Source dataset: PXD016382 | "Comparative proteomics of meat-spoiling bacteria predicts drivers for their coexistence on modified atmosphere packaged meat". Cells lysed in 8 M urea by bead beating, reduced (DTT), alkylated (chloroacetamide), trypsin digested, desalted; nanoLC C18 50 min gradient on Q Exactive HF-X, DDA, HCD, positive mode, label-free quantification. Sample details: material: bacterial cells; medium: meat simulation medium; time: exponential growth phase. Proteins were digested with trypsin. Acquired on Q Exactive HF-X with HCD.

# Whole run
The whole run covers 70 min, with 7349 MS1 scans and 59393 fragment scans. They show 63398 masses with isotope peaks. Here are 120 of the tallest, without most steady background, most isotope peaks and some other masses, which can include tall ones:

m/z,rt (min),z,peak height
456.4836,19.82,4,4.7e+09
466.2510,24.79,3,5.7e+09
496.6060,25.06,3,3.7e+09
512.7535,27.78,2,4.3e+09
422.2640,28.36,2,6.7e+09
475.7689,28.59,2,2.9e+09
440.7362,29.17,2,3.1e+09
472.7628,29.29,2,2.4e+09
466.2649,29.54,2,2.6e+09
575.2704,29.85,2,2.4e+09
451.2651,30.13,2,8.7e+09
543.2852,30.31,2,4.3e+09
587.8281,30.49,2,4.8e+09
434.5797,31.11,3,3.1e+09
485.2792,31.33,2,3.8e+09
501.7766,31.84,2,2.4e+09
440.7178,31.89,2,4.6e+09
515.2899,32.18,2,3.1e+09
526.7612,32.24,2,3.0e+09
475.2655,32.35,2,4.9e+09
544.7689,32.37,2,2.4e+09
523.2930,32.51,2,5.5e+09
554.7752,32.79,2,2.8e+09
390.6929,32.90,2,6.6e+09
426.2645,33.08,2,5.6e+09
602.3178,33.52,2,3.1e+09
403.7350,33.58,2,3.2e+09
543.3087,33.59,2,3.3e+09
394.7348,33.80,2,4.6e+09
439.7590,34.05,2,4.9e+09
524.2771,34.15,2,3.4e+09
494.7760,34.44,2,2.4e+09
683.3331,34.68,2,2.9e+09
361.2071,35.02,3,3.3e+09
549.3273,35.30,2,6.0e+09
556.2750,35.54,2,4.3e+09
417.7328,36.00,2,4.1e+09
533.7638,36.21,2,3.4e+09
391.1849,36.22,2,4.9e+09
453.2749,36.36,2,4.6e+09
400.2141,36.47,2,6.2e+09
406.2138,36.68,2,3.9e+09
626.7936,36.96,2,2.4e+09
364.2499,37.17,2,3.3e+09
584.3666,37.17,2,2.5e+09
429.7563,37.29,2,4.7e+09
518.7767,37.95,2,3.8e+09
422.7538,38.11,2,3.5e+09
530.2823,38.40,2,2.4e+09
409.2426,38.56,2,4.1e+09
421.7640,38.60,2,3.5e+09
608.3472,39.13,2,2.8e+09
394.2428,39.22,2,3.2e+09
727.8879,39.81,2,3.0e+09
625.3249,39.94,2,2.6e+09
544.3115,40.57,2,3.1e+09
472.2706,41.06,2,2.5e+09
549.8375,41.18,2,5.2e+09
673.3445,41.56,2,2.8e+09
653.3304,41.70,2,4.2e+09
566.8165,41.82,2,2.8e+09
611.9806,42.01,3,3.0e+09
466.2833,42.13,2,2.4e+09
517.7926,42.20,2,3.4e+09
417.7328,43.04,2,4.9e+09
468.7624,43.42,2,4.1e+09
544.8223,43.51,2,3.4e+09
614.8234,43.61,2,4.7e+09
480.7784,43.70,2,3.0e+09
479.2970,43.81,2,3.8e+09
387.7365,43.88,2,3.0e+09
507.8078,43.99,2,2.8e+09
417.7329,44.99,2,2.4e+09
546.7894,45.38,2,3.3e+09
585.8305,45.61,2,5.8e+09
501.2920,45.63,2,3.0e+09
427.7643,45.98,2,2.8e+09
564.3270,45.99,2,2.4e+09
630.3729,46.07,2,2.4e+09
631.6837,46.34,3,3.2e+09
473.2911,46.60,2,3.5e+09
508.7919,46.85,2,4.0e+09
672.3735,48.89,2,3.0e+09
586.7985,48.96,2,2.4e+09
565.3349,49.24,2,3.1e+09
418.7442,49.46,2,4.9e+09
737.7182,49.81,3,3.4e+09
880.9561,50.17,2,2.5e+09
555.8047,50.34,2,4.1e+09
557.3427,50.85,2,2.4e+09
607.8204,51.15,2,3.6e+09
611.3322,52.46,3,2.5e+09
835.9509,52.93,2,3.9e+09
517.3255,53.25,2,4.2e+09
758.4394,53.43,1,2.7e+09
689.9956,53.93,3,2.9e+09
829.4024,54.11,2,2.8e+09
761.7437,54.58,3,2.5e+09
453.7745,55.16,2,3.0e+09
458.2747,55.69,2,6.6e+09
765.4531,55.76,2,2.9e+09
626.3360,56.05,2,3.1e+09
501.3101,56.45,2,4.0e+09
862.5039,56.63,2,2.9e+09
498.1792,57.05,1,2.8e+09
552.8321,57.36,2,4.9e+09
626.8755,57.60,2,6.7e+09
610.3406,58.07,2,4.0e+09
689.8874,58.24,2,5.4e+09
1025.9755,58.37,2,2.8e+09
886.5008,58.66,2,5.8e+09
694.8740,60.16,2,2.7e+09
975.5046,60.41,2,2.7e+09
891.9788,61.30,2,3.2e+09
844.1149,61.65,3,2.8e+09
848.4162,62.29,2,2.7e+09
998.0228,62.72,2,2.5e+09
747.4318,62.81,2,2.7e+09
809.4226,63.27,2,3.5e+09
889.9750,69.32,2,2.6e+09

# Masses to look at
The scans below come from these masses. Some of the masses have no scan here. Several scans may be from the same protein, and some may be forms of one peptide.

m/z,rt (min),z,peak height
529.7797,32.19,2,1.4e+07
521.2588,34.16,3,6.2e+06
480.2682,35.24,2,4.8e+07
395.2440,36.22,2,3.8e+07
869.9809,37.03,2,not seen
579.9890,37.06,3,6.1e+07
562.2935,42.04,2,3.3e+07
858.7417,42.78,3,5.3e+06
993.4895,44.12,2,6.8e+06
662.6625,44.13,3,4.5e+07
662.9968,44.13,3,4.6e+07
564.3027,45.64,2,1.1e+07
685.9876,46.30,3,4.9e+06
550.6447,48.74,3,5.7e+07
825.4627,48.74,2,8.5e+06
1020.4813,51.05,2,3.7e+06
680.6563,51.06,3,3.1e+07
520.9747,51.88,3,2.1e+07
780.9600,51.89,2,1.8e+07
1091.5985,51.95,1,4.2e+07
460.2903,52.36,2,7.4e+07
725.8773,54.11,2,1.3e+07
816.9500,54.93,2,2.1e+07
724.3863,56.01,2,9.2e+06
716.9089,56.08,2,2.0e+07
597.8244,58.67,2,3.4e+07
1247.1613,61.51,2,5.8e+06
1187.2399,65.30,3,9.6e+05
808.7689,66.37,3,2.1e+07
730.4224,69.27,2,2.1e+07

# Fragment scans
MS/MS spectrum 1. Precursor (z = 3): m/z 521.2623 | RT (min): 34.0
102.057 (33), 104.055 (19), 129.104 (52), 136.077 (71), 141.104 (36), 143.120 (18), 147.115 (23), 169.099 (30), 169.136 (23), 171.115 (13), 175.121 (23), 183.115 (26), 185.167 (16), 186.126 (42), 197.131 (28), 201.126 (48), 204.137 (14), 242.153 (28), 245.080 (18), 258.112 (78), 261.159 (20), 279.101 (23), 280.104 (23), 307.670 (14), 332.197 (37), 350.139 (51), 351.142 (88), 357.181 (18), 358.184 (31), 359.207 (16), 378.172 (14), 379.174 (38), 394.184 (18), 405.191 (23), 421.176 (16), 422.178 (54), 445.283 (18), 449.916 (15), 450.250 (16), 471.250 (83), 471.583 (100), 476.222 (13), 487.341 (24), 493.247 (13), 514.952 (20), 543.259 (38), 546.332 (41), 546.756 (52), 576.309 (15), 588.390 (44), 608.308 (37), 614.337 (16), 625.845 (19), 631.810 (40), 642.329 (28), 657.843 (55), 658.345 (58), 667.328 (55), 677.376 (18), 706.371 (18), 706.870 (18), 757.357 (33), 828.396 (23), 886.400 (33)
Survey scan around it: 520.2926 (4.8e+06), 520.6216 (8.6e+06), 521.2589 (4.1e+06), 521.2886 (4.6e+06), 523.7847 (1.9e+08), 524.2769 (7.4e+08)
Peptide candidates:
1. EVAGISEVRDESDR - 85%
Fragment assignments: 102.057 [a1]; 175.121 [y1]; 201.126 [a2]; 357.181 [b4]; 546.756 [y9++]; 631.810 [y11++]; 667.328 [y12++]

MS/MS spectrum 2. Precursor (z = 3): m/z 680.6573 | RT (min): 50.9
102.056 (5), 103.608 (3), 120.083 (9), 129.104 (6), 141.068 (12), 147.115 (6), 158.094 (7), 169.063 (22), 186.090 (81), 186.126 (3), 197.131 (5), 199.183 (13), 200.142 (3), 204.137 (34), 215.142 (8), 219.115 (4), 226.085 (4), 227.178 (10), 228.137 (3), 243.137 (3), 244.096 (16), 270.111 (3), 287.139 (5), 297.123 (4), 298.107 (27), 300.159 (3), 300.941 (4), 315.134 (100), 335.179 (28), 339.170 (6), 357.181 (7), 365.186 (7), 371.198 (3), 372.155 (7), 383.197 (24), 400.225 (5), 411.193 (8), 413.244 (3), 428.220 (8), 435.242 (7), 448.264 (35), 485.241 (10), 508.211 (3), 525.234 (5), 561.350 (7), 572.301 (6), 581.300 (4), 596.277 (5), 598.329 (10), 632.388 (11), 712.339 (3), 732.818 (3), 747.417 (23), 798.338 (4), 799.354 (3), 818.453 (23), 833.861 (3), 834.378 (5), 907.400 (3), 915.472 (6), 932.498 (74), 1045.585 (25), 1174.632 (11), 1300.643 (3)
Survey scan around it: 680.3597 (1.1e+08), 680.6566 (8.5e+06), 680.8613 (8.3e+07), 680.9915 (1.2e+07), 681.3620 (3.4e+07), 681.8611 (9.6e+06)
Peptide candidates:
1. ILFAMDQDGNTFDHPYR - 90%
Fragment assignments: 120.083 [imm(F)]; 158.094 [y1-NH3]; 199.183 [a2]; 227.178 [b2]; 435.242 [y3]; 572.301 [y4]; 732.818 [y12++]; 798.338 [y13++]; 833.861 [y14++]; 907.400 [y15++]
Probable second peptide in the scan: ANEINADAILMGK, 2+, precursor 680.36. Ions: 147.115 [y1]; 186.090 [b2]; 204.137 [y2]; 315.134 [b3]; 335.179 [y3]; 428.220 [b4]; 448.264 [y4]; 561.350 [y5]; 632.388 [y6]; 747.417 [y7]; 818.453 [y8]; 932.498 [y9]; 1045.585 [y10]; 1174.632 [y11]

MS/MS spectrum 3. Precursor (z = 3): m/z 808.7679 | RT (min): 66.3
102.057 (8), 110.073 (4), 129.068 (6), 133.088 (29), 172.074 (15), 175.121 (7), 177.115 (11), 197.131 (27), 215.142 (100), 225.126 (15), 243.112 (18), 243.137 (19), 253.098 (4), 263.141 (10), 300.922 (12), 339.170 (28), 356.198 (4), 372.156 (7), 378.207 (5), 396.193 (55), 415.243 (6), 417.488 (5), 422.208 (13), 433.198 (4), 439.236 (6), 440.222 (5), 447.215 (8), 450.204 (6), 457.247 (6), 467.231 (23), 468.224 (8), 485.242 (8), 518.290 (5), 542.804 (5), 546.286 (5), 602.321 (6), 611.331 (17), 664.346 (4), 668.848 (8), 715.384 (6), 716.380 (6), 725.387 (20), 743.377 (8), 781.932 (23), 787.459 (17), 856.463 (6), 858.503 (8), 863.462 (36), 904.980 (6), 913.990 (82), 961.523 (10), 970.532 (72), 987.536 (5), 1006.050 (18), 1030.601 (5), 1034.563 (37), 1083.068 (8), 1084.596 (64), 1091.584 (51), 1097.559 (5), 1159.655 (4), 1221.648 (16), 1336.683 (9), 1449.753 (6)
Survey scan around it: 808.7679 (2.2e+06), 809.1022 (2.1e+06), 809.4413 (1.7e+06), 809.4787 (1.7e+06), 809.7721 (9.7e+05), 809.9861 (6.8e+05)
Peptide candidates:
1. EINGALTYLLDHPEAPLSALMR - 99%
Fragment assignments: 102.057 [a1]; 110.073 [imm(H)]; 129.068 [internal GA]; 172.074 [internal NG]; 175.121 [y1]; 215.142 [a2]; 225.126 [b2-H2O]; 243.112 [internal NGA]; 243.137 [b2]; 253.098 [internal DH]; 339.170 [b3-H2O]; 356.198 [internal INGA]; 378.207 [internal LTY]; 396.193 [b4-H2O]; 457.247 [a5]; 467.231 [b5-H2O]; 485.242 [b5]; 542.804 [y10++]; 602.321 [y11-H2O++]; 611.331 [y11++]; 668.848 [y12++]; 716.380 [y13-H2O++]; 725.387 [y13++]; 781.932 [y14++]; 787.459 [y7]; 858.503 [y8]; 863.462 [y15++]; 904.980 [y16-H2O++]; 913.990 [y16++]; 961.523 [y17-H2O++]; 970.532 [y17++]; 987.536 [y9]; 1006.050 [y18++]; 1034.563 [y19++]; 1083.068 [y20-NH3++]; 1084.596 [y10]; 1091.584 [y20++]; 1221.648 [y11]; 1336.683 [y12]

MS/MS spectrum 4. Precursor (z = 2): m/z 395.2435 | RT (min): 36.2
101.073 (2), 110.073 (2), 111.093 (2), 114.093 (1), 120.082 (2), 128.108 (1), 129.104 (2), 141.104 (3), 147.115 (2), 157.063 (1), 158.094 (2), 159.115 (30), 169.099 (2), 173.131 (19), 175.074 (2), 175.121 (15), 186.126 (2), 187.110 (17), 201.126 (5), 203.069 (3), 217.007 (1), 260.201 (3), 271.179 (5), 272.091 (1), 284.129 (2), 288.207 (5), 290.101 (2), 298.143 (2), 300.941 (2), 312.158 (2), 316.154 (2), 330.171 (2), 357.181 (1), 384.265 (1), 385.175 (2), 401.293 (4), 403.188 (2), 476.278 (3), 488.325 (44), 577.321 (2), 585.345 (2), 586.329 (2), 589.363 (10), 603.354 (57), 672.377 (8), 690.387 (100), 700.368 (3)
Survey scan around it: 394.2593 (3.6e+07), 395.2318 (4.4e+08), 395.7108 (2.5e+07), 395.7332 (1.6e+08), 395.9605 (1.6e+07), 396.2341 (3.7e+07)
Peptide candidates:
1. TVISEIK - 90%
Fragment assignments: 129.104 [y1-H2O]; 147.115 [y1]; 173.131 [a2]; 201.126 [b2]; 260.201 [y2]; 476.278 [y4]; 589.363 [y5]

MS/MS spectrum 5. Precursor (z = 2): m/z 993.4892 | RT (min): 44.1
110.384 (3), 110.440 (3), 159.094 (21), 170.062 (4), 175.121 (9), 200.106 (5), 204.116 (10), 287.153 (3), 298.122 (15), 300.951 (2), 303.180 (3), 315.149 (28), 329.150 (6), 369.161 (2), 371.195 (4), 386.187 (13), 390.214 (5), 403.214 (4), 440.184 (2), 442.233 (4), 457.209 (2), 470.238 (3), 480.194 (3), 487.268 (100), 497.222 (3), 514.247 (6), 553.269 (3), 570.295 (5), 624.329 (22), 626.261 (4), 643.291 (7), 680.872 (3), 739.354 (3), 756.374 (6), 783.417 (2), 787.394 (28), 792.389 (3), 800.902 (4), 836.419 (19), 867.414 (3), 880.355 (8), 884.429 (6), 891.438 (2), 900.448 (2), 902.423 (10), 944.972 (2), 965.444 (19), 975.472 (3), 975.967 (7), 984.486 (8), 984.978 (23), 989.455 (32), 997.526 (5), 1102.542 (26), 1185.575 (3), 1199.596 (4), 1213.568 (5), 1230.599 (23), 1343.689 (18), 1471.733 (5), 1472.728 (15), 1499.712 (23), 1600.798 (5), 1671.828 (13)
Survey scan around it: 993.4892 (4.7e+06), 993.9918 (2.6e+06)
Peptide candidates:
1. WQAQELQLSDYHPSQR - 99%
Fragment assignments: 159.094 [imm(W)]; 175.121 [y1]; 200.106 [internal QA]; 287.153 [a2]; 298.122 [b2-NH3]; 303.180 [y2]; 315.149 [b2]; 329.150 [internal AQE]; 369.161 [b3-NH3]; 371.195 [internal QEL]; 386.187 [b3]; 390.214 [y3]; 442.233 [internal AQEL]; 457.209 [internal QAQE]; 470.238 [y4-NH3]; 487.268 [y4]; 497.222 [b4-NH3]; 514.247 [b4]; 624.329 [y5]; 626.261 [b5-NH3]; 643.291 [b5]; 739.354 [b6-NH3]; 756.374 [b6]; 787.394 [y6]; 792.389 [y13-NH3++]; 800.902 [y13++]; 836.419 [y14++]; 867.414 [b7-NH3]; 884.429 [b7]; 891.438 [y15-H2O++]; 900.448 [y15++]; 902.423 [y7]; 984.486 [precursor-H2O++]; 984.978 [precursor-NH3++]; 989.455 [y8]; 997.526 [b8]; 1102.542 [y9]; 1213.568 [y10-NH3]; 1230.599 [y10]; 1343.689 [y11]; 1472.728 [y12]; 1499.712 [b12]; 1600.798 [y13]; 1671.828 [y14]

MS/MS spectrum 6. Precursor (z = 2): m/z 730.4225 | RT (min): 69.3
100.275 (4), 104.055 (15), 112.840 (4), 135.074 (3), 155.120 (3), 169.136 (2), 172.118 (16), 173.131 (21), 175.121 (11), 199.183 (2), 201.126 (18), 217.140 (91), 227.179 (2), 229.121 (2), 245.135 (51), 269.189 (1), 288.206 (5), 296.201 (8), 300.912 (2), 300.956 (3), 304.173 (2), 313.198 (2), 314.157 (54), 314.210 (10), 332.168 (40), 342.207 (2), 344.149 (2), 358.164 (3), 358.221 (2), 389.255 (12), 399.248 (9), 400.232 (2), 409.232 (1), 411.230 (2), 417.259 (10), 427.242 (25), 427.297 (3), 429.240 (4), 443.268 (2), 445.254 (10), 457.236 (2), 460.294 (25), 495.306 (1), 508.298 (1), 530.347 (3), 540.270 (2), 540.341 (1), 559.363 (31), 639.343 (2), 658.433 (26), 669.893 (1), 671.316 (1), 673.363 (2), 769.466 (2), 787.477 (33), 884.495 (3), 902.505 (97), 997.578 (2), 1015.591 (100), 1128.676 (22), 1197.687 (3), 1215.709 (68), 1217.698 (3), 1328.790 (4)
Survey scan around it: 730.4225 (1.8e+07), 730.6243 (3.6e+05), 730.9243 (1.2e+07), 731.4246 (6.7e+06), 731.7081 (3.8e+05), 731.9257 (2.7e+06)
Peptide candidates:
1. MLSILDEVVATIR - 99%
Fragment assignments: 104.055 [imm(M)]; 173.131 [internal LS-CO]; 175.121 [y1]; 199.183 [internal IL-CO]; 201.126 [internal LS]; 217.140 [a2]; 227.179 [internal IL]; 229.121 [internal LD]; 245.135 [b2]; 288.206 [y2]; 296.201 [internal LSI-H2O]; 304.173 [a3]; 314.157 [b3-H2O]; 314.210 [internal LSI]; 332.168 [b3]; 342.207 [internal ILD]; 344.149 [internal DEV]; 358.164 [internal LDE]; 389.255 [y3]; 417.259 [a4]; 427.242 [b4-H2O]; 427.297 [internal LSIL]; 429.240 [internal SILD]; 443.268 [y4-NH3]; 445.254 [b4]; 457.236 [internal LDEV]; 460.294 [y4]; 508.298 [y9++]; 559.363 [y5]; 658.433 [y6]; 673.363 [b6]; 769.466 [y7-H2O]; 787.477 [y7]; 884.495 [y8-H2O]; 902.505 [y8]; 997.578 [y9-H2O]; 1015.591 [y9]; 1128.676 [y10]; 1215.709 [y11]; 1328.790 [y12]

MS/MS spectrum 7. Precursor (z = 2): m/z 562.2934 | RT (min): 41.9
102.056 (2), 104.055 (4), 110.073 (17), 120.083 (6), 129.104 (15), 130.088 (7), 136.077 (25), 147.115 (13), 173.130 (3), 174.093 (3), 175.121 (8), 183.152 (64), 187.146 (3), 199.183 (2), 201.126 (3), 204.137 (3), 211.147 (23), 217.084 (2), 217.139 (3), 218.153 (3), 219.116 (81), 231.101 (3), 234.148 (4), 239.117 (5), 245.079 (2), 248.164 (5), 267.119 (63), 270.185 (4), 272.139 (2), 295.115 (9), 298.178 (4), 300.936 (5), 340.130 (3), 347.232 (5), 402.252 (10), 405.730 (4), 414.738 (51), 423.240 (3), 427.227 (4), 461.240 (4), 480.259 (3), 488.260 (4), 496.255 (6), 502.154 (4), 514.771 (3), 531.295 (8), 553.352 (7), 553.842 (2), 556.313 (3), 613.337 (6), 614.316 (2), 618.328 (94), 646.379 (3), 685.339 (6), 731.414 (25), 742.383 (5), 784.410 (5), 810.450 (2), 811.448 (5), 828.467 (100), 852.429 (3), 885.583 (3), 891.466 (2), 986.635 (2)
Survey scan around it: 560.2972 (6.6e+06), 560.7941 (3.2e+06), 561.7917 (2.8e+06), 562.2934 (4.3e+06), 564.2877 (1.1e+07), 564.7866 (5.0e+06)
Peptide candidates:
1. YMPISEINR selected as M+1 - 99%
Fragment assignments: 102.056 [imm(E)]; 104.055 [imm(M)]; 136.077 [imm(Y)]; 173.130 [internal IS-CO]; 175.121 [y1]; 183.152 [internal PI-CO]; 201.126 [internal IS]; 211.147 [internal PI]; 217.084 [internal SE]; 267.119 [a2]; 272.139 [y2-NH3]; 295.115 [b2]; 298.178 [internal PIS]; 402.252 [y3]; 405.730 [y7-H2O++]; 414.738 [y7++]; 427.227 [internal PISE]; 480.259 [y8++]; 531.295 [y4]; 618.328 [y5]; 731.414 [y6]; 810.450 [y7-H2O]; 811.448 [y7-NH3]; 828.467 [y7]

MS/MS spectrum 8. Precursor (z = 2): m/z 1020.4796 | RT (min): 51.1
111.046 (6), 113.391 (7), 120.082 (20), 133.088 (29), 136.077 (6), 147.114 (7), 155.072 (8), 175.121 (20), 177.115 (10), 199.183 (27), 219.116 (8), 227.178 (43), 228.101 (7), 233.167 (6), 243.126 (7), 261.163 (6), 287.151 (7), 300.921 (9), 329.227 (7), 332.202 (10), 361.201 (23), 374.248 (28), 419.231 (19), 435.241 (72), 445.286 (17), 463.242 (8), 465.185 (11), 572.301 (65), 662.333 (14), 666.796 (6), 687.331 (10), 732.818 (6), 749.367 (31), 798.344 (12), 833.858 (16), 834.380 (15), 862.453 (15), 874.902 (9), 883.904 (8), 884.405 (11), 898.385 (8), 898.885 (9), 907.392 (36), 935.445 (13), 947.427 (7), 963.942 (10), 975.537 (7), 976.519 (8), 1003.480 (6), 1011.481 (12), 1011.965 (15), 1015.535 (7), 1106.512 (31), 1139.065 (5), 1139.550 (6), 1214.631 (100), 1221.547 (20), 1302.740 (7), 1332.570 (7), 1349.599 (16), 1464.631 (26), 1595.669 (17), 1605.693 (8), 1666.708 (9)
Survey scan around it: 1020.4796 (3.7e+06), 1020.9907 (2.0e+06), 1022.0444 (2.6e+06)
Same neutral mass as scan 2, in a different charge state and at about the same time. The peaks in common include scan 2's b2, y3, y4, y12++, y13++, y14++ and y15++.
Peptide candidates:
1. ILFAMDQDGNTFDHPYR - 99%
Fragment assignments: 120.082 [imm(F)]; 136.077 [imm(Y)]; 175.121 [y1]; 199.183 [a2]; 219.116 [internal FA]; 227.178 [b2]; 233.167 [internal LF-CO]; 261.163 [internal LF]; 332.202 [internal LFA]; 374.248 [b3]; 435.241 [y3]; 445.286 [b4]; 463.242 [internal LFAM]; 465.185 [internal FAMD]; 572.301 [y4]; 666.796 [y11-NH3++]; 687.331 [y5]; 732.818 [y12++]; 798.344 [y13++]; 833.858 [y14++]; 898.385 [y15-H2O++]; 898.885 [y15-NH3++]; 907.392 [y15++]; 935.445 [y7]; 963.942 [y16++]; 1011.481 [precursor-H2O++]; 1011.965 [precursor-NH3++]; 1106.512 [y9]; 1221.547 [y10]; 1332.570 [y11-NH3]; 1349.599 [y11]; 1464.631 [y12]; 1595.669 [y13]; 1666.708 [y14]

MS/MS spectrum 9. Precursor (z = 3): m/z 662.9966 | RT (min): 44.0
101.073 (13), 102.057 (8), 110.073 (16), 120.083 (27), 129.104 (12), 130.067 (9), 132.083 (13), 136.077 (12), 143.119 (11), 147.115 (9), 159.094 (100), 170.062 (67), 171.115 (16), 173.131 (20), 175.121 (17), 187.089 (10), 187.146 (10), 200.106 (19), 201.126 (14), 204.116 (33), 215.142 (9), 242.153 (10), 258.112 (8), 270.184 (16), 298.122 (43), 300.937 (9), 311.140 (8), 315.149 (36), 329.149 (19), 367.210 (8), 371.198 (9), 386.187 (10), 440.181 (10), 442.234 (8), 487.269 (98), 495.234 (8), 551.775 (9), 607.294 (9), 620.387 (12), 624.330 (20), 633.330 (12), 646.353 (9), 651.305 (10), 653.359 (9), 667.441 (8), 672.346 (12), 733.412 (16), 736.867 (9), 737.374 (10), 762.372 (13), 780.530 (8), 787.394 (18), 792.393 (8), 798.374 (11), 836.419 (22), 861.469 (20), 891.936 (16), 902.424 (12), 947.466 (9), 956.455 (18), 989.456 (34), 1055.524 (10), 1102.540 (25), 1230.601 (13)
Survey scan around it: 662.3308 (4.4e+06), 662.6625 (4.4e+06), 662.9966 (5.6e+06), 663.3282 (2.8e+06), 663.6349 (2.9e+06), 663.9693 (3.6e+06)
Peptide candidates:
1. WQAQELQLSDYHPSQR selected as M+1 - 99%
Fragment assignments: 101.073 [imm(Q)]; 102.057 [imm(E)]; 110.073 [imm(H)]; 136.077 [imm(Y)]; 159.094 [imm(W)]; 173.131 [internal LS-CO]; 175.121 [y1]; 200.106 [internal QA]; 201.126 [internal LS]; 242.153 [internal LQ]; 258.112 [internal QE]; 298.122 [b2-NH3]; 311.140 [internal AQE-H2O]; 315.149 [b2]; 329.149 [internal AQE]; 371.198 [internal QEL]; 386.187 [b3]; 442.234 [internal AQEL]; 487.269 [y4]; 495.234 [y8++]; 551.775 [y9++]; 624.330 [y5]; 672.346 [y11++]; 736.867 [y12++]; 737.374 [y12++ isotope]; 787.394 [y6]; 792.393 [y13-NH3++]; 836.419 [y14++]; 891.936 [y15-NH3++]; 902.424 [y7]; 989.456 [y8]; 1102.540 [y9]; 1230.601 [y10]

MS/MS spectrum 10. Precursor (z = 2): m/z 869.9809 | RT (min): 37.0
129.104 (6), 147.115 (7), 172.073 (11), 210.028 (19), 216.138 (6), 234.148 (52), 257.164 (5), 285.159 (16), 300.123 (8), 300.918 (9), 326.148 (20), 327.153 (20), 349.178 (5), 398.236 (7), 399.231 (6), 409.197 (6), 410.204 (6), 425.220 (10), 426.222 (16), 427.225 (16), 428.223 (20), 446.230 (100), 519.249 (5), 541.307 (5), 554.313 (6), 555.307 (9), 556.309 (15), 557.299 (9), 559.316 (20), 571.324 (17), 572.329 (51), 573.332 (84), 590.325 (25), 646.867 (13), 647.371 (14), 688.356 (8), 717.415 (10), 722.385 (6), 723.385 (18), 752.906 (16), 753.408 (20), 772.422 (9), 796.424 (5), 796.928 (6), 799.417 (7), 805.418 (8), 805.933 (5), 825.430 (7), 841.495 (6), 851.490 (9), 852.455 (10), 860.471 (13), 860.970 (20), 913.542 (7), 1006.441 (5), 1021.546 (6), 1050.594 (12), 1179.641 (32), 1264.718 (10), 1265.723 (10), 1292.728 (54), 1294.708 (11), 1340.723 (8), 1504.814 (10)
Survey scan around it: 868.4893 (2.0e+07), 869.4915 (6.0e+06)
Peptide candidates:
1. GNIIYRPVHELPDSK selected as M+1 - 99%
Fragment assignments: 129.104 [y1-H2O]; 147.115 [y1]; 172.073 [b2]; 216.138 [y2-H2O]; 234.148 [y2]; 257.164 [a3]; 285.159 [b3]; 300.123 [internal PDS]; 349.178 [y3]; 428.223 [y4-H2O]; 446.230 [y4]; 541.307 [y5-H2O]; 559.316 [y5]; 590.325 [b10++]; 646.867 [b11++]; 647.371 [b11++ isotope]; 688.356 [y6]; 717.415 [b6]; 752.906 [b13++]; 753.408 [b13++ isotope]; 796.424 [b14++]; 796.928 [b14++ isotope]; 825.430 [y7]; 860.471 [precursor-H2O++]; 860.970 [precursor-NH3++]; 913.542 [b8]; 1021.546 [y9]; 1050.594 [b9]; 1179.641 [b10]; 1292.728 [b11]; 1340.723 [y11]; 1504.814 [b13]

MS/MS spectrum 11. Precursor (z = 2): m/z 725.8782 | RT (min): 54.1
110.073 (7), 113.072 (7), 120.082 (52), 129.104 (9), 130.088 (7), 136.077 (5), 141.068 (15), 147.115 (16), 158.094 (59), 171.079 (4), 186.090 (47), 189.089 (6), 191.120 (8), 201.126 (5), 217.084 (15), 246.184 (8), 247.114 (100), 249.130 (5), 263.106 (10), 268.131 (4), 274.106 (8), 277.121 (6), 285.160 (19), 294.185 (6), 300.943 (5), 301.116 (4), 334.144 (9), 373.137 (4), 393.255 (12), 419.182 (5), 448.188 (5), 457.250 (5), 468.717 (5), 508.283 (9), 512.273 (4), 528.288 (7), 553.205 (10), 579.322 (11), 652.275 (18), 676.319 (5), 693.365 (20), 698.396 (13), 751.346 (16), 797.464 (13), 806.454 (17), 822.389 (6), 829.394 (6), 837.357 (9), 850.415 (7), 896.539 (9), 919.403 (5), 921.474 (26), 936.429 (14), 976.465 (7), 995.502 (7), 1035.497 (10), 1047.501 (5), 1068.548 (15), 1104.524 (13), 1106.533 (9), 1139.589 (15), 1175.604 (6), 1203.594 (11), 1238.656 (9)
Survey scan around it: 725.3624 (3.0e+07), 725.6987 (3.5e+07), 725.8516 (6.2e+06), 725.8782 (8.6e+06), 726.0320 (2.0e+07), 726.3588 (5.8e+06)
Peptide candidates:
1. TDSSYVVGIAYFK selected as M+1 - 99%
Fragment assignments: 120.082 [imm(F)]; 129.104 [y1-H2O]; 130.088 [y1-NH3]; 136.077 [imm(Y)]; 147.115 [y1]; 189.089 [a2]; 217.084 [b2]; 294.185 [y2]; 373.137 [b4-H2O]; 457.250 [y3]; 528.288 [y4]; 698.396 [y6]; 797.464 [y7]; 896.539 [y8]

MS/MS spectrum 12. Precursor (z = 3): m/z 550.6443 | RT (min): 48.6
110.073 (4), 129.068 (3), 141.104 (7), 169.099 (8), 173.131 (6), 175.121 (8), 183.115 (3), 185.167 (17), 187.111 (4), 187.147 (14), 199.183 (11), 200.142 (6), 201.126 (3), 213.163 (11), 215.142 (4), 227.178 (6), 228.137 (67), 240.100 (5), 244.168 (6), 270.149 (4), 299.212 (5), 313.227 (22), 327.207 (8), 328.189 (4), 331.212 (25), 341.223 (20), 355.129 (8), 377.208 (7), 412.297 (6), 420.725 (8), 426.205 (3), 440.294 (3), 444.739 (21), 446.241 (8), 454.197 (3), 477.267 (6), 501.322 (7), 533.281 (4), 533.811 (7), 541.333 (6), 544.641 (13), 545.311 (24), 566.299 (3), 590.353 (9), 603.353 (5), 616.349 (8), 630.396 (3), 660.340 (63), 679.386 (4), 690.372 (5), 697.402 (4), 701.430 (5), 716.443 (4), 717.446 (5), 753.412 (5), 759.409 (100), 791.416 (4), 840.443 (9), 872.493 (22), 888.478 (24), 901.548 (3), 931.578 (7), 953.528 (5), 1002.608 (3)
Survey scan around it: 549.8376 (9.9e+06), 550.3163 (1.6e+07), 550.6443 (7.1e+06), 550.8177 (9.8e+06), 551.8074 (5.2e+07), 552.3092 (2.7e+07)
Peptide candidates:
1. QQDVLLLSHDGVGLR - 99%
Fragment assignments: 110.073 [imm(H)]; 175.121 [y1]; 240.100 [b2-NH3]; 355.129 [b3-NH3]; 377.208 [y7++]; 420.725 [y8++]; 454.197 [b4-NH3]; 477.267 [y9++]; 501.322 [y5]; 533.811 [y10++]; 544.641 [precursor-H2O+++]; 566.299 [b5-H2O]; 590.353 [y11++]; 616.349 [y6]; 679.386 [b6-H2O]; 697.402 [y13++]; 753.412 [y7]; 840.443 [y8]; 953.528 [y9]

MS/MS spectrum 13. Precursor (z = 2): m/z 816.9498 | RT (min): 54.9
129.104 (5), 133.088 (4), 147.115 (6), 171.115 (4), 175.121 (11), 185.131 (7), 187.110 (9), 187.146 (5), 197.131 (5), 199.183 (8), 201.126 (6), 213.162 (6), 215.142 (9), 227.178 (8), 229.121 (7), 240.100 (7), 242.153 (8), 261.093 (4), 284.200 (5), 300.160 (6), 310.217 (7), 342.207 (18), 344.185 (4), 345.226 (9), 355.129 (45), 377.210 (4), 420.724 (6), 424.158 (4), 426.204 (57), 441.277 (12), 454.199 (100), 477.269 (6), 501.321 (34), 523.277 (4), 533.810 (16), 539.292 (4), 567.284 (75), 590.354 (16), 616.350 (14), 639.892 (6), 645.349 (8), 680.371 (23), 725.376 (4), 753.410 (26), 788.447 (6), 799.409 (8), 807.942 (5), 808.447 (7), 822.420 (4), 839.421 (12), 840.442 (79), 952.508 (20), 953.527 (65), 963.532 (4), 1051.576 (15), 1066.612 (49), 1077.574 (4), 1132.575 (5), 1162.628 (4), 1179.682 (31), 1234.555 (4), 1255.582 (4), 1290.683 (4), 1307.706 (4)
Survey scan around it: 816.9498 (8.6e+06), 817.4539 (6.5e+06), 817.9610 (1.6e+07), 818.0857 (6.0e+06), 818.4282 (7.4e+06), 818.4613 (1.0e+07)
Relative to scan 12, the neutral mass is about 17.03 Da lighter. Recurring here: that scan's y7, y7++, y8, y8++, y9, y9++, y10++ and y11++.
Peptide candidates:
1. [-17.0265]-QQDVLLLSHDGVGLR - 99%
Fragment assignments: 171.115 [internal GL]; 175.121 [y1]; 199.183 [internal LL-CO]; 201.126 [internal LS]; 213.162 [internal VL]; 227.178 [internal LL]; 240.100 [b2]; 345.226 [y3]; 355.129 [b3]; 377.210 [y7++]; 420.724 [y8++]; 426.204 [a4]; 441.277 [internal DVLL]; 454.199 [b4]; 477.269 [y9++]; 501.321 [y5]; 533.810 [y10++]; 539.292 [a5]; 567.284 [b5]; 590.354 [y11++]; 616.350 [y6]; 639.892 [y12++]; 680.371 [b6]; 753.410 [y7]; 807.942 [precursor-H2O++]; 808.447 [precursor-H2O++ isotope]; 840.442 [y8]; 953.527 [y9]; 1066.612 [y10]; 1132.575 [b10]

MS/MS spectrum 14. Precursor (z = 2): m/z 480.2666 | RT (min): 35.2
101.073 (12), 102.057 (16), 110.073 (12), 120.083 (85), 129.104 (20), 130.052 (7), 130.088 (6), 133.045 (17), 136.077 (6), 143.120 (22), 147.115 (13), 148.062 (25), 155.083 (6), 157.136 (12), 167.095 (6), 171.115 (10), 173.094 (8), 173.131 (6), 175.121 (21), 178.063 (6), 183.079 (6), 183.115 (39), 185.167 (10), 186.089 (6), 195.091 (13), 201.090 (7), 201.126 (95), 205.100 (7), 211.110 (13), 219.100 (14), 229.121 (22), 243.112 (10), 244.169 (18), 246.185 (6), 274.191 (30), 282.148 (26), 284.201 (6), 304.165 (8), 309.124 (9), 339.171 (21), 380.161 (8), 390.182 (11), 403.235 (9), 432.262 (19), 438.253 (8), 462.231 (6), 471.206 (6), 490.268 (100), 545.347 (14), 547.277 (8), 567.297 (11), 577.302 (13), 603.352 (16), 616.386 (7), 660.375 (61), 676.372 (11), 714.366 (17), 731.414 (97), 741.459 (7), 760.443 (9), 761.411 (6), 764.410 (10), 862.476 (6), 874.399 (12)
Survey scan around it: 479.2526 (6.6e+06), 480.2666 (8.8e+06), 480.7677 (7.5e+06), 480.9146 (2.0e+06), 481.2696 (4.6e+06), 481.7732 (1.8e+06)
Peptide candidates:
1. EVAGISEVR - 99%
Fragment assignments: 102.057 [a1]; 143.120 [internal VA-CO]; 171.115 [internal VA]; 175.121 [y1]; 201.126 [a2]; 211.110 [b2-H2O]; 229.121 [b2]; 274.191 [y2]; 282.148 [b3-H2O]; 339.171 [b4-H2O]; 403.235 [y3]; 490.268 [y4]; 603.352 [y5]; 660.375 [y6]; 731.414 [y7]
Probable second peptide in the scan: EAGSALGLSR, 2+, precursor 480.77. Ions: 201.090 [b2]; 432.262 [y4]; 545.347 [y5]; 616.386 [y6]; 760.443 [y8]

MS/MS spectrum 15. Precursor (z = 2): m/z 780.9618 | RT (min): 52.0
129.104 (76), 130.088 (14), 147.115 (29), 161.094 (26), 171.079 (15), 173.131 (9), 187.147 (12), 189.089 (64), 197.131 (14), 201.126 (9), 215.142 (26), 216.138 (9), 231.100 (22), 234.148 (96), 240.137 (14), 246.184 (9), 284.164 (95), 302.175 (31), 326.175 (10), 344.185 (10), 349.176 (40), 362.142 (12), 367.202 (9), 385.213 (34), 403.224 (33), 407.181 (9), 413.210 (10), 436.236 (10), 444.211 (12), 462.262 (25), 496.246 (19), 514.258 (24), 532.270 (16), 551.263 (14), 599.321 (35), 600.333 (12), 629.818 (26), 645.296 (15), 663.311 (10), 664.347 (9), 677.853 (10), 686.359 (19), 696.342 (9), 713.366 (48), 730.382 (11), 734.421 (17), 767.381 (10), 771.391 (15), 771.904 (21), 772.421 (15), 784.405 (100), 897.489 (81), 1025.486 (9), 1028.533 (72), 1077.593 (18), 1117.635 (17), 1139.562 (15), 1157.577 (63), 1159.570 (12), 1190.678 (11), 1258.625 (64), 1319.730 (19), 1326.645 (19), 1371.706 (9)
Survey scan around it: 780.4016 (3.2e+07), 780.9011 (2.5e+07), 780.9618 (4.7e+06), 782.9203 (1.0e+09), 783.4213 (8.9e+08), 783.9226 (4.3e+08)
Peptide candidates:
1. KIEITELPYEVVK - 90%
Fragment assignments: 129.104 [y1-H2O]; 130.088 [y1-NH3]; 147.115 [y1]; 246.184 [y2]; 600.333 [b10-NH3++]; 734.421 [y6]; 1077.593 [y9]; 1190.678 [y10]; 1319.730 [y11]
Probable second peptide in the scan: TSLTEMLANHLDSK, 2+, precursor 780.40. Ions: 189.089 [b2]; 234.148 [y2]; 302.175 [b3]; 349.176 [y3]; 403.224 [b4]; 462.262 [y4]; 532.270 [b5]; 599.321 [y5]; 663.311 [b6]; 713.366 [y6]; 784.405 [y7]; 897.489 [y8]; 1028.533 [y9]; 1157.577 [y10]; 1258.625 [y11]; 1326.645 [b12]; 1371.706 [y12]

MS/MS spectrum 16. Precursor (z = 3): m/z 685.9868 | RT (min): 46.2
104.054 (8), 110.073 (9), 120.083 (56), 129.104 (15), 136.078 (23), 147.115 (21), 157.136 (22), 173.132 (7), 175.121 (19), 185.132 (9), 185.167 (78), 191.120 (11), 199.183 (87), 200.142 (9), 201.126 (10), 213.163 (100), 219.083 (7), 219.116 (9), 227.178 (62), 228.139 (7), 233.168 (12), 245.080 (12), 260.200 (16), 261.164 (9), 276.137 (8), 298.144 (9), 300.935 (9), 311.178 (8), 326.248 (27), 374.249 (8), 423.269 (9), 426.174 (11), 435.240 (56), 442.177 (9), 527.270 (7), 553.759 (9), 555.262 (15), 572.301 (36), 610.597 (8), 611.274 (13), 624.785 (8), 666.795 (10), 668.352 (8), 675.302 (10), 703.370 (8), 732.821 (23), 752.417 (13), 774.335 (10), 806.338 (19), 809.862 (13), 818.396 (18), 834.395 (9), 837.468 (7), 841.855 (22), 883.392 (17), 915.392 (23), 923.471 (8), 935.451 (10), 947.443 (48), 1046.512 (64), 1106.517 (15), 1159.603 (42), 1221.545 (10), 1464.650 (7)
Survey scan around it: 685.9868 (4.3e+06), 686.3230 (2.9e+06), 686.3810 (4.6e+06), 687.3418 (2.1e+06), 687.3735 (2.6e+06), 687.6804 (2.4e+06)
Relative to scan 2, the neutral mass is about 15.99 Da heavier. Recurring here: that scan's b2, y3, y4 and y12++. Moved by the same mass, divided by the ion's charge: scan 2's y13++ to 806.338, y14++ to 841.855, y15++ to 915.392.
Peptide candidates:
1. ILFAM[+15.9949]DQDGNTFDHPYR - 99%
Fragment assignments: 104.054 [imm(M)]; 110.073 [imm(H)]; 120.083 [imm(F)]; 136.078 [imm(Y)]; 175.121 [y1]; 191.120 [internal FA-CO]; 199.183 [a2]; 219.083 [internal AM[+15.9949]]; 219.116 [internal FA]; 227.178 [b2]; 233.168 [internal LF-CO]; 261.164 [internal LF]; 374.249 [b3]; 435.240 [y3]; 553.759 [y9++]; 572.301 [y4]; 610.597 [y15+++]; 611.274 [y10++]; 666.795 [y11-NH3++]; 675.302 [y11++]; 732.821 [y12++]; 774.335 [y13-CH4SO++]; 806.338 [y13++]; 809.862 [y14-CH4SO++]; 834.395 [y6]; 841.855 [y14++]; 883.392 [y15-CH4SO++]; 915.392 [y15++]; 935.451 [y7]; 1106.517 [y9]; 1221.545 [y10]
Probable second peptide in the scan: VLIVEDEENLAK, 2+, precursor 686.38. Ions: 147.115 [y1]; 213.163 [b2]; 326.248 [b3]; 703.370 [y6]; 818.396 [y7]; 947.443 [y8]; 1046.512 [y9]; 1159.603 [y10]

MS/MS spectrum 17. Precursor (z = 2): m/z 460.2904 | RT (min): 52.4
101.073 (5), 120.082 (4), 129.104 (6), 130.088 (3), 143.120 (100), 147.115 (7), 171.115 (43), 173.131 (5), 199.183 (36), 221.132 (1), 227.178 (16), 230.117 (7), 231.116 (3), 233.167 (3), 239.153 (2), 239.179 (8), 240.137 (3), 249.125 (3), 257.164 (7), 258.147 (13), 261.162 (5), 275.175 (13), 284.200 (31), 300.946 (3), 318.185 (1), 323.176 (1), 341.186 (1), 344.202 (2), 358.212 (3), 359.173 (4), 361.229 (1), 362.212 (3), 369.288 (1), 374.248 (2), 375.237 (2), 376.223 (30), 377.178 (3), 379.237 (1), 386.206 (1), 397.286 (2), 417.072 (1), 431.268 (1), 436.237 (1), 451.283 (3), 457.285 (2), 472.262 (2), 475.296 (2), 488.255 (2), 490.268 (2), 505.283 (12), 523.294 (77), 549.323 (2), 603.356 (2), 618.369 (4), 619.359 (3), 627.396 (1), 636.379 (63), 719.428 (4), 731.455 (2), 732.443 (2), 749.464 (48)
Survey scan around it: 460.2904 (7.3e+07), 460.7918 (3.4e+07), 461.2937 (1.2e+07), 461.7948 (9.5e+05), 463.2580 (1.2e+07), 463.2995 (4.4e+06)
Peptide candidates:
1. GLLIFTQK - 99%
Fragment assignments: 101.073 [imm(Q)]; 120.082 [imm(F)]; 129.104 [y1-H2O]; 130.088 [y1-NH3]; 143.120 [a2]; 147.115 [y1]; 171.115 [b2]; 199.183 [internal LL-CO]; 221.132 [internal FT-CO]; 227.178 [internal LL]; 230.117 [internal TQ]; 231.116 [internal FT-H2O]; 233.167 [internal IF-CO]; 249.125 [internal FT]; 257.164 [y2-H2O]; 258.147 [y2-NH3]; 261.162 [internal IF]; 275.175 [y2]; 284.200 [b3]; 344.202 [internal IFT-H2O]; 358.212 [y3-H2O]; 362.212 [internal IFT]; 369.288 [a4]; 374.248 [internal LIF]; 375.237 [y6++]; 376.223 [y3]; 397.286 [b4]; 451.283 [precursor-H2O++]; 475.296 [internal LIFT]; 505.283 [y4-H2O]; 523.294 [y4]; 618.369 [y5-H2O]; 619.359 [y5-NH3]; 627.396 [b6-H2O]; 636.379 [y5]; 731.455 [y6-H2O]; 732.443 [y6-NH3]; 749.464 [y6]

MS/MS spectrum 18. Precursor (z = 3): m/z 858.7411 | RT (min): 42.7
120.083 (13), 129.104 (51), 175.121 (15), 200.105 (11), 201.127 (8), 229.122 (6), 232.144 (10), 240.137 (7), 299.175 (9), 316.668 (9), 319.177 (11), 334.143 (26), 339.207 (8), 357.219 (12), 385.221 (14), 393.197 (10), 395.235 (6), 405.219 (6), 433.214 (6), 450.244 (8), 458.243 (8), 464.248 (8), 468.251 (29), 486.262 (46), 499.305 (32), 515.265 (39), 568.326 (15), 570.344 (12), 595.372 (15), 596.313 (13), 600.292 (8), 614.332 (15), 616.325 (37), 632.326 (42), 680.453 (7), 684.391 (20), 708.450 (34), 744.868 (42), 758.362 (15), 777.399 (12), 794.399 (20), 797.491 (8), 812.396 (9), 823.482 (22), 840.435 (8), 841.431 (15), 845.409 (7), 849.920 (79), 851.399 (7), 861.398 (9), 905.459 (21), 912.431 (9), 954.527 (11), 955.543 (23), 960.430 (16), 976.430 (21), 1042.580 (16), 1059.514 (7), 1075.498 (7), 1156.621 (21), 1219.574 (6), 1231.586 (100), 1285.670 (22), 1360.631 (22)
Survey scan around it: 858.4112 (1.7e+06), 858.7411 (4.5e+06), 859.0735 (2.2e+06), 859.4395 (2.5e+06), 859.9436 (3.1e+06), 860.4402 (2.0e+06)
Peptide candidates:
1. VREPLIDMNGNN[+0.9840]GSVDNDPAAAM[+15.9949]R selected as M+1 - 50%
2. VREPLIDMN[+0.9840]GNNGSVDNDPAAAM[+15.9949]R selected as M+1 - 30%
3. VREPLIDMNGN[+0.9840]NGSVDNDPAAAM[+15.9949]R selected as M+1 - 5%
Fragment assignments (top candidate): 120.083 [b2-NH3++]; 175.121 [y1]; 316.668 [y6++]; 385.221 [b3]; 393.197 [y3]; 568.326 [y6-CH4SO]; 632.326 [y6]; 680.453 [a6]; 708.450 [b6]; 823.482 [b7]; 861.398 [y8]; 912.431 [y9-CH4SO]; 954.527 [b8]; 976.430 [y9]; 1075.498 [y10]

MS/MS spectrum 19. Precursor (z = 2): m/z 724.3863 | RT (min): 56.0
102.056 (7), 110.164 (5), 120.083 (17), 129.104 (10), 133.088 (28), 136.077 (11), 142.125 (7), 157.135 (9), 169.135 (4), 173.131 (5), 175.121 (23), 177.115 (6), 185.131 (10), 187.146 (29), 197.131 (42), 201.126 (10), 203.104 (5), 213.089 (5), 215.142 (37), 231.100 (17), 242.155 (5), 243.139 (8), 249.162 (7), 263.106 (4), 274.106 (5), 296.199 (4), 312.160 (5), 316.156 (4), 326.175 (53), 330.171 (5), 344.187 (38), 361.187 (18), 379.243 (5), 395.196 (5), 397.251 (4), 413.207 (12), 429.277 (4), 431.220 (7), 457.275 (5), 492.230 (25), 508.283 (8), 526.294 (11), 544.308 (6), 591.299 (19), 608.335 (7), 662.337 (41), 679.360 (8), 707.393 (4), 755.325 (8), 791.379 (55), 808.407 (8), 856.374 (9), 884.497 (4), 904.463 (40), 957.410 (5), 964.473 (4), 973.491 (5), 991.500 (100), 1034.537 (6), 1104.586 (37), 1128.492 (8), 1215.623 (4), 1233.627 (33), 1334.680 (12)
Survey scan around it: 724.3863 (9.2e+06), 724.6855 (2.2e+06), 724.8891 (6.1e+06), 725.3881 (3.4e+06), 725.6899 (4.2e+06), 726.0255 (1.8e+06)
Peptide candidates:
1. ITELSLEAVMGER - 99%
Fragment assignments: 102.056 [imm(E)]; 173.131 [internal LS-CO]; 175.121 [y1]; 187.146 [a2]; 197.131 [b2-H2O]; 201.126 [internal LS]; 203.104 [internal TE-CO]; 213.089 [internal TE-H2O]; 215.142 [b2]; 231.100 [internal TE]; 243.139 [internal EL]; 312.160 [internal ELS-H2O]; 326.175 [b3-H2O]; 330.171 [internal ELS]; 344.187 [b3]; 361.187 [y3]; 429.277 [a4]; 431.220 [internal TELS]; 457.275 [b4]; 492.230 [y4]; 526.294 [b5-H2O]; 544.308 [b5]; 591.299 [y5]; 662.337 [y6]; 791.379 [y7]; 904.463 [y8]; 973.491 [y9-H2O]; 991.500 [y9]; 1104.586 [y10]; 1215.623 [y11-H2O]; 1233.627 [y11]; 1334.680 [y12]

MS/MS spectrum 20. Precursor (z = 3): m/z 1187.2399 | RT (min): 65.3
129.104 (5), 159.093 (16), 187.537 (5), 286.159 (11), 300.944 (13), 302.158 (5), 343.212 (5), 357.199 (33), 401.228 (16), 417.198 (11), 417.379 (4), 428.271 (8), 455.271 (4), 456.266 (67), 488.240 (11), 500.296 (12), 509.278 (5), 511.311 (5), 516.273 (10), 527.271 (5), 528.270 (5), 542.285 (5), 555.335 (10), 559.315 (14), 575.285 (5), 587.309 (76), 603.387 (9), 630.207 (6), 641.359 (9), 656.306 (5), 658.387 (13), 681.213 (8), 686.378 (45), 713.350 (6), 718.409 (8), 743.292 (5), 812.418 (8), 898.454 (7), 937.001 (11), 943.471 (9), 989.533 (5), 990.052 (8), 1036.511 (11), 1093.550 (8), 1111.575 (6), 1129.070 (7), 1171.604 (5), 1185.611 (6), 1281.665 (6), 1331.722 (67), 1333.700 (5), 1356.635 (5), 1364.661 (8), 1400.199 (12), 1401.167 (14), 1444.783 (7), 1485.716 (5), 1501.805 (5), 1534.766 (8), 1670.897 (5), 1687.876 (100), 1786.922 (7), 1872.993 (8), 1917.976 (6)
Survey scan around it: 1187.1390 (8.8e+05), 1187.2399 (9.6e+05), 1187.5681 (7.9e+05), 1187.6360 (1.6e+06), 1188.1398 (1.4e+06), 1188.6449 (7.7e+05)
Peptide candidates:
1. ASDSDNGLAEDDLAIFEGQLNTTQHLFM[+15.9949]FTNK selected as M+1 - 45%
2. ASDSDN[+0.9840]GLAEDDLAIFEGQLNTTQHLFM[+15.9949]FTNK - 15%
Either deamidation, or the instrument picked a heavier isotope.
Fragment assignments (top candidate): 129.104 [y1-H2O]; 509.278 [y4]; 527.271 [y8++]; 630.207 [b7-NH3]; 656.306 [y5]; 743.292 [b8-NH3]; 898.454 [y15++]; 989.533 [y8-CH4SO]; 1036.511 [y17++]; 1364.661 [y23++]; 1400.199 [y24++]

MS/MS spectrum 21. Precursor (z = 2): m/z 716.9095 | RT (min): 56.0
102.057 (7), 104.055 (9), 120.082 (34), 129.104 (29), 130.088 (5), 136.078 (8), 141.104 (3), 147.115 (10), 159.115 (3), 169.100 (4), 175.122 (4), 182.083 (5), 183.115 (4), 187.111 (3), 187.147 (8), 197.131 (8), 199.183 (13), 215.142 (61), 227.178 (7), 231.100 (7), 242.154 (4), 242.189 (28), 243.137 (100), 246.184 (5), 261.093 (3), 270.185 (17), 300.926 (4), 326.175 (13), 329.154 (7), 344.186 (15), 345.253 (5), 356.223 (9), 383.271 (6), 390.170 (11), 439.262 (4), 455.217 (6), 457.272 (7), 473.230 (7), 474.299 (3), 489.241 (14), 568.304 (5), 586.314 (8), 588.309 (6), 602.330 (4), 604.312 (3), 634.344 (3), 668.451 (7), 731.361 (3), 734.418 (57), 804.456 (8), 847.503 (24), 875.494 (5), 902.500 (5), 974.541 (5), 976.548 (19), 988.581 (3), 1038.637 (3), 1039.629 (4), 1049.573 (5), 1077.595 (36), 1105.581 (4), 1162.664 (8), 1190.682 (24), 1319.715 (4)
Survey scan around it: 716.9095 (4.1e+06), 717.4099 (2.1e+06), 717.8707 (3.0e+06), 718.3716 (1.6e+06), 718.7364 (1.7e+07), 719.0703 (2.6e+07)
Compared with scan 15, this peptide measures about 128.10 Da lighter. Recurring here: scan 15's y1, y2, y6, y9, y10 and y11.
Peptide candidates:
1. IEITELPYEVVK - 99%
Fragment assignments: 102.057 [imm(E)]; 129.104 [y1-H2O]; 130.088 [y1-NH3]; 136.078 [imm(Y)]; 147.115 [y1]; 215.142 [a2]; 231.100 [internal TE]; 243.137 [b2]; 246.184 [y2]; 326.175 [internal EIT-H2O]; 344.186 [internal EIT]; 345.253 [y3]; 356.223 [b3]; 390.170 [internal PYE]; 439.262 [b4-H2O]; 457.272 [b4]; 473.230 [internal EITE]; 474.299 [y4]; 489.241 [internal PYEV]; 568.304 [b5-H2O]; 586.314 [b5]; 588.309 [internal PYEVV]; 734.418 [y6]; 847.503 [y7]; 976.548 [y8]; 1077.595 [y9]; 1190.682 [y10]; 1319.715 [y11]
Probable second peptide in the scan: SVMELAGITDVTAK, 2+, precursor 717.89. Ions: 187.111 [b2]; 634.344 [y6]; 804.456 [y8]; 875.494 [y9]; 988.581 [y10]

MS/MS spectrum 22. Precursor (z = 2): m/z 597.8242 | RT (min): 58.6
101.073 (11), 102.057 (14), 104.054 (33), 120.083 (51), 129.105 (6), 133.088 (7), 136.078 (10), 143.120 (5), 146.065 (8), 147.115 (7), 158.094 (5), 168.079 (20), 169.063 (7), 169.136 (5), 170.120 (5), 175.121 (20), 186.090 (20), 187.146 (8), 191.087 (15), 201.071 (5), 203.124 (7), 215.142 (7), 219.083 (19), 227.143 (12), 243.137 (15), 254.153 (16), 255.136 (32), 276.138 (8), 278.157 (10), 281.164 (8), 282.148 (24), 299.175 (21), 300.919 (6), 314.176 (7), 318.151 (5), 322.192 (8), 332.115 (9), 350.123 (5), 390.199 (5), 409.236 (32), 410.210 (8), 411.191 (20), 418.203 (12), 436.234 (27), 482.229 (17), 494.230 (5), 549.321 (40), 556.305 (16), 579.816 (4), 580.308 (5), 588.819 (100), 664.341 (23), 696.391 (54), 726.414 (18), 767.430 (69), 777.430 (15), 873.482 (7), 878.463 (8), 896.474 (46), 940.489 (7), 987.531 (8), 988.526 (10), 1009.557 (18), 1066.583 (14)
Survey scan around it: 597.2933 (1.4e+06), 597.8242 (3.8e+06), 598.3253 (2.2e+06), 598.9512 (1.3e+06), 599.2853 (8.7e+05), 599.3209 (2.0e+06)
Peptide candidates:
1. QGLEAFLNFR - 99%
Fragment assignments: 101.073 [a1]; 102.057 [imm(E)]; 120.083 [imm(F)]; 158.094 [a2]; 168.079 [b2-H2O]; 169.063 [b2-NH3]; 175.121 [y1]; 186.090 [b2]; 215.142 [internal LE-CO]; 243.137 [internal LE]; 281.164 [b3-H2O]; 282.148 [b3-NH3]; 299.175 [b3]; 314.176 [internal LEA]; 322.192 [y2]; 410.210 [b4-H2O]; 411.191 [b4-NH3]; 436.234 [y3]; 482.229 [b5-NH3]; 549.321 [y4]; 588.819 [precursor-H2O++]; 696.391 [y5]; 767.430 [y6]; 878.463 [y7-H2O]; 896.474 [y7]; 1009.557 [y8]; 1066.583 [y9]

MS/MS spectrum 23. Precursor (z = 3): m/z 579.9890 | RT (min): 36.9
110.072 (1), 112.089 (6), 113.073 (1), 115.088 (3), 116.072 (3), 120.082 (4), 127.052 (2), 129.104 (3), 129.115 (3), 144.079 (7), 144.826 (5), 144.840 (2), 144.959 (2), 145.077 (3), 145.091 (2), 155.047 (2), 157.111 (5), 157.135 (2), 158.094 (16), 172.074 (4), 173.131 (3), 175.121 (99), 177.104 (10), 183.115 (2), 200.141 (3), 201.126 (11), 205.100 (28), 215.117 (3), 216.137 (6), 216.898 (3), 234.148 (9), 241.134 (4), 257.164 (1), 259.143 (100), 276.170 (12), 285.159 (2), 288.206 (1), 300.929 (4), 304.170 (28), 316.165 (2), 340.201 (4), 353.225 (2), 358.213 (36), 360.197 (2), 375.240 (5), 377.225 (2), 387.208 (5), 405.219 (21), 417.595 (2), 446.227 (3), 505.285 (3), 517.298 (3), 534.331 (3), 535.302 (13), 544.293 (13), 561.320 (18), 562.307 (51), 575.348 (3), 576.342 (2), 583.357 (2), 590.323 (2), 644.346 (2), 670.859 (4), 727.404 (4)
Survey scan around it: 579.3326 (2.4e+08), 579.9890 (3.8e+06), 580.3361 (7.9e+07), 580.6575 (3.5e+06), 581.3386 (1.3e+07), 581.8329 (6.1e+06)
Peptide candidates:
1. GNIIYRPVHELPDSK - 70%
Fragment assignments: 110.072 [imm(H)]; 112.089 [imm(R-NH3)]; 129.104 [y1-H2O]; 129.115 [imm(R)]; 144.079 [a2]; 155.047 [b2-NH3]; 172.074 [b2]; 216.137 [y2-H2O]; 234.148 [y2]; 257.164 [a3]; 285.159 [b3]; 446.227 [y4]; 590.323 [b10++]; 670.859 [y11++]; 727.404 [y12++]

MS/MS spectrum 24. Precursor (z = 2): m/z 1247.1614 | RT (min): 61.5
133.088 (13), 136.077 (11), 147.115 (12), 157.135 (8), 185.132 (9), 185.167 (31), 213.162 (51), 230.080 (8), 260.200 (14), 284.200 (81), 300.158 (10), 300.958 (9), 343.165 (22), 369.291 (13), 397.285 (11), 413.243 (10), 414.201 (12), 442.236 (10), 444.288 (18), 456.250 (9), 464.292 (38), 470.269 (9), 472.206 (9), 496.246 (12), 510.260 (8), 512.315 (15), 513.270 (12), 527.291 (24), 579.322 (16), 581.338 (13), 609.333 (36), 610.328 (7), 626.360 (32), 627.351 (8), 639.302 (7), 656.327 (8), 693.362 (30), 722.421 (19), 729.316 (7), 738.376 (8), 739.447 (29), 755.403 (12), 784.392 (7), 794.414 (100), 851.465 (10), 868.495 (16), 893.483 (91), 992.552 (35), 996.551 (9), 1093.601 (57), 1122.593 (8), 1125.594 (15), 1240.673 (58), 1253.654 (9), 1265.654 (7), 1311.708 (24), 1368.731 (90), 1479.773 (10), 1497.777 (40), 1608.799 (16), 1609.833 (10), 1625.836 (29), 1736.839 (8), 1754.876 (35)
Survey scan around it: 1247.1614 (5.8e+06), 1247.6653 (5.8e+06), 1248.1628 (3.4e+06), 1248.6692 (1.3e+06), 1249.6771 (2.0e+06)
Peptide candidates:
1. VIAIDNLEQEGAFTVVTNDGFIK - 99%
Fragment assignments: 147.115 [y1]; 157.135 [internal IA-CO]; 185.132 [internal IA]; 185.167 [a2]; 213.162 [b2]; 230.080 [internal DN]; 260.200 [y2]; 284.200 [b3]; 300.158 [internal AID]; 343.165 [internal IDN]; 369.291 [a4]; 397.285 [b4]; 413.243 [internal IAID]; 414.201 [internal AIDN]; 456.250 [internal IDNL]; 464.292 [y4]; 512.315 [b5]; 579.322 [y5]; 609.333 [b6-NH3]; 626.360 [b6]; 693.362 [y6]; 722.421 [b7-NH3]; 739.447 [b7]; 794.414 [y7]; 851.465 [b8-NH3]; 868.495 [b8]; 893.483 [y8]; 992.552 [y9]; 996.551 [b9]; 1093.601 [y10]; 1125.594 [b10]; 1240.673 [y11]; 1253.654 [b12]; 1311.708 [y12]; 1368.731 [y13]; 1479.773 [y14-H2O]; 1497.777 [y14]; 1608.799 [y15-NH3]; 1625.836 [y15]; 1754.876 [y16]

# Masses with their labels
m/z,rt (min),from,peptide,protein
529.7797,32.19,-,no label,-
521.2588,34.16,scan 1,EVAGISEVRDESDR,parC
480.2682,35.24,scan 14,EVAGISEVR,parC
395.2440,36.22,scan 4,TVISEIK,parC
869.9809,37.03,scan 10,GNIIYRPVHELPDSK selected as M+1,parC
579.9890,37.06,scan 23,GNIIYRPVHELPDSK (uncertain),"parC, if the peptide is right"
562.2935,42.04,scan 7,YMPISEINR selected as M+1,parC
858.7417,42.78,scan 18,VREPLIDMNGNN[+0.9840]GSVDNDPAAAM[+15.9949]R selected as M+1 (uncertain),parC
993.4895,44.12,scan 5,WQAQELQLSDYHPSQR,parC
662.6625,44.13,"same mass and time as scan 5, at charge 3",WQAQELQLSDYHPSQR,parC
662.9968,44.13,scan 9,WQAQELQLSDYHPSQR selected as M+1,parC
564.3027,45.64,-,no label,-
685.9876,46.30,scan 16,ILFAM[+15.9949]DQDGNTFDHPYR,parC
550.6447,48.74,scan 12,QQDVLLLSHDGVGLR,parC
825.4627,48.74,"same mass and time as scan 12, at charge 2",QQDVLLLSHDGVGLR,parC
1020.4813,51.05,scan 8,ILFAMDQDGNTFDHPYR,parC
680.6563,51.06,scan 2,ILFAMDQDGNTFDHPYR,parC
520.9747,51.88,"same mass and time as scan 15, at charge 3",KIEITELPYEVVK,parC
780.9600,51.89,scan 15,KIEITELPYEVVK,parC
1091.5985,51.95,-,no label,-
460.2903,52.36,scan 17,GLLIFTQK,parC
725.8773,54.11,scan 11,TDSSYVVGIAYFK selected as M+1,parC
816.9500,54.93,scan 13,[-17.0265]-QQDVLLLSHDGVGLR,parC
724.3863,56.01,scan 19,ITELSLEAVMGER,parC
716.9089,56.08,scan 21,IEITELPYEVVK,parC
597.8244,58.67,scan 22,QGLEAFLNFR,parC
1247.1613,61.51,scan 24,VIAIDNLEQEGAFTVVTNDGFIK,a variant or close relative of parC
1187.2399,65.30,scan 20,ASDSDNGLAEDDLAIFEGQLNTTQHLFM[+15.9949]FTNK selected as M+1 (only a guess),"parC, if the peptide is right"
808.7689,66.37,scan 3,EINGALTYLLDHPEAPLSALMR,parC
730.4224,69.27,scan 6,MLSILDEVVATIR,parC

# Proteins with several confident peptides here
- Scans 1, 2, 3, 4, 5, 6, 7, 8, 9, 10, 11, 12, 13, 14, 15, 16, 17, 18, 19, 21, 22 and 24: 18 peptides of DNA topoisomerase 4 subunit A (parC, A0A9Q3XTS9) or of its close relatives. Scans 20 and 23 may belong here too.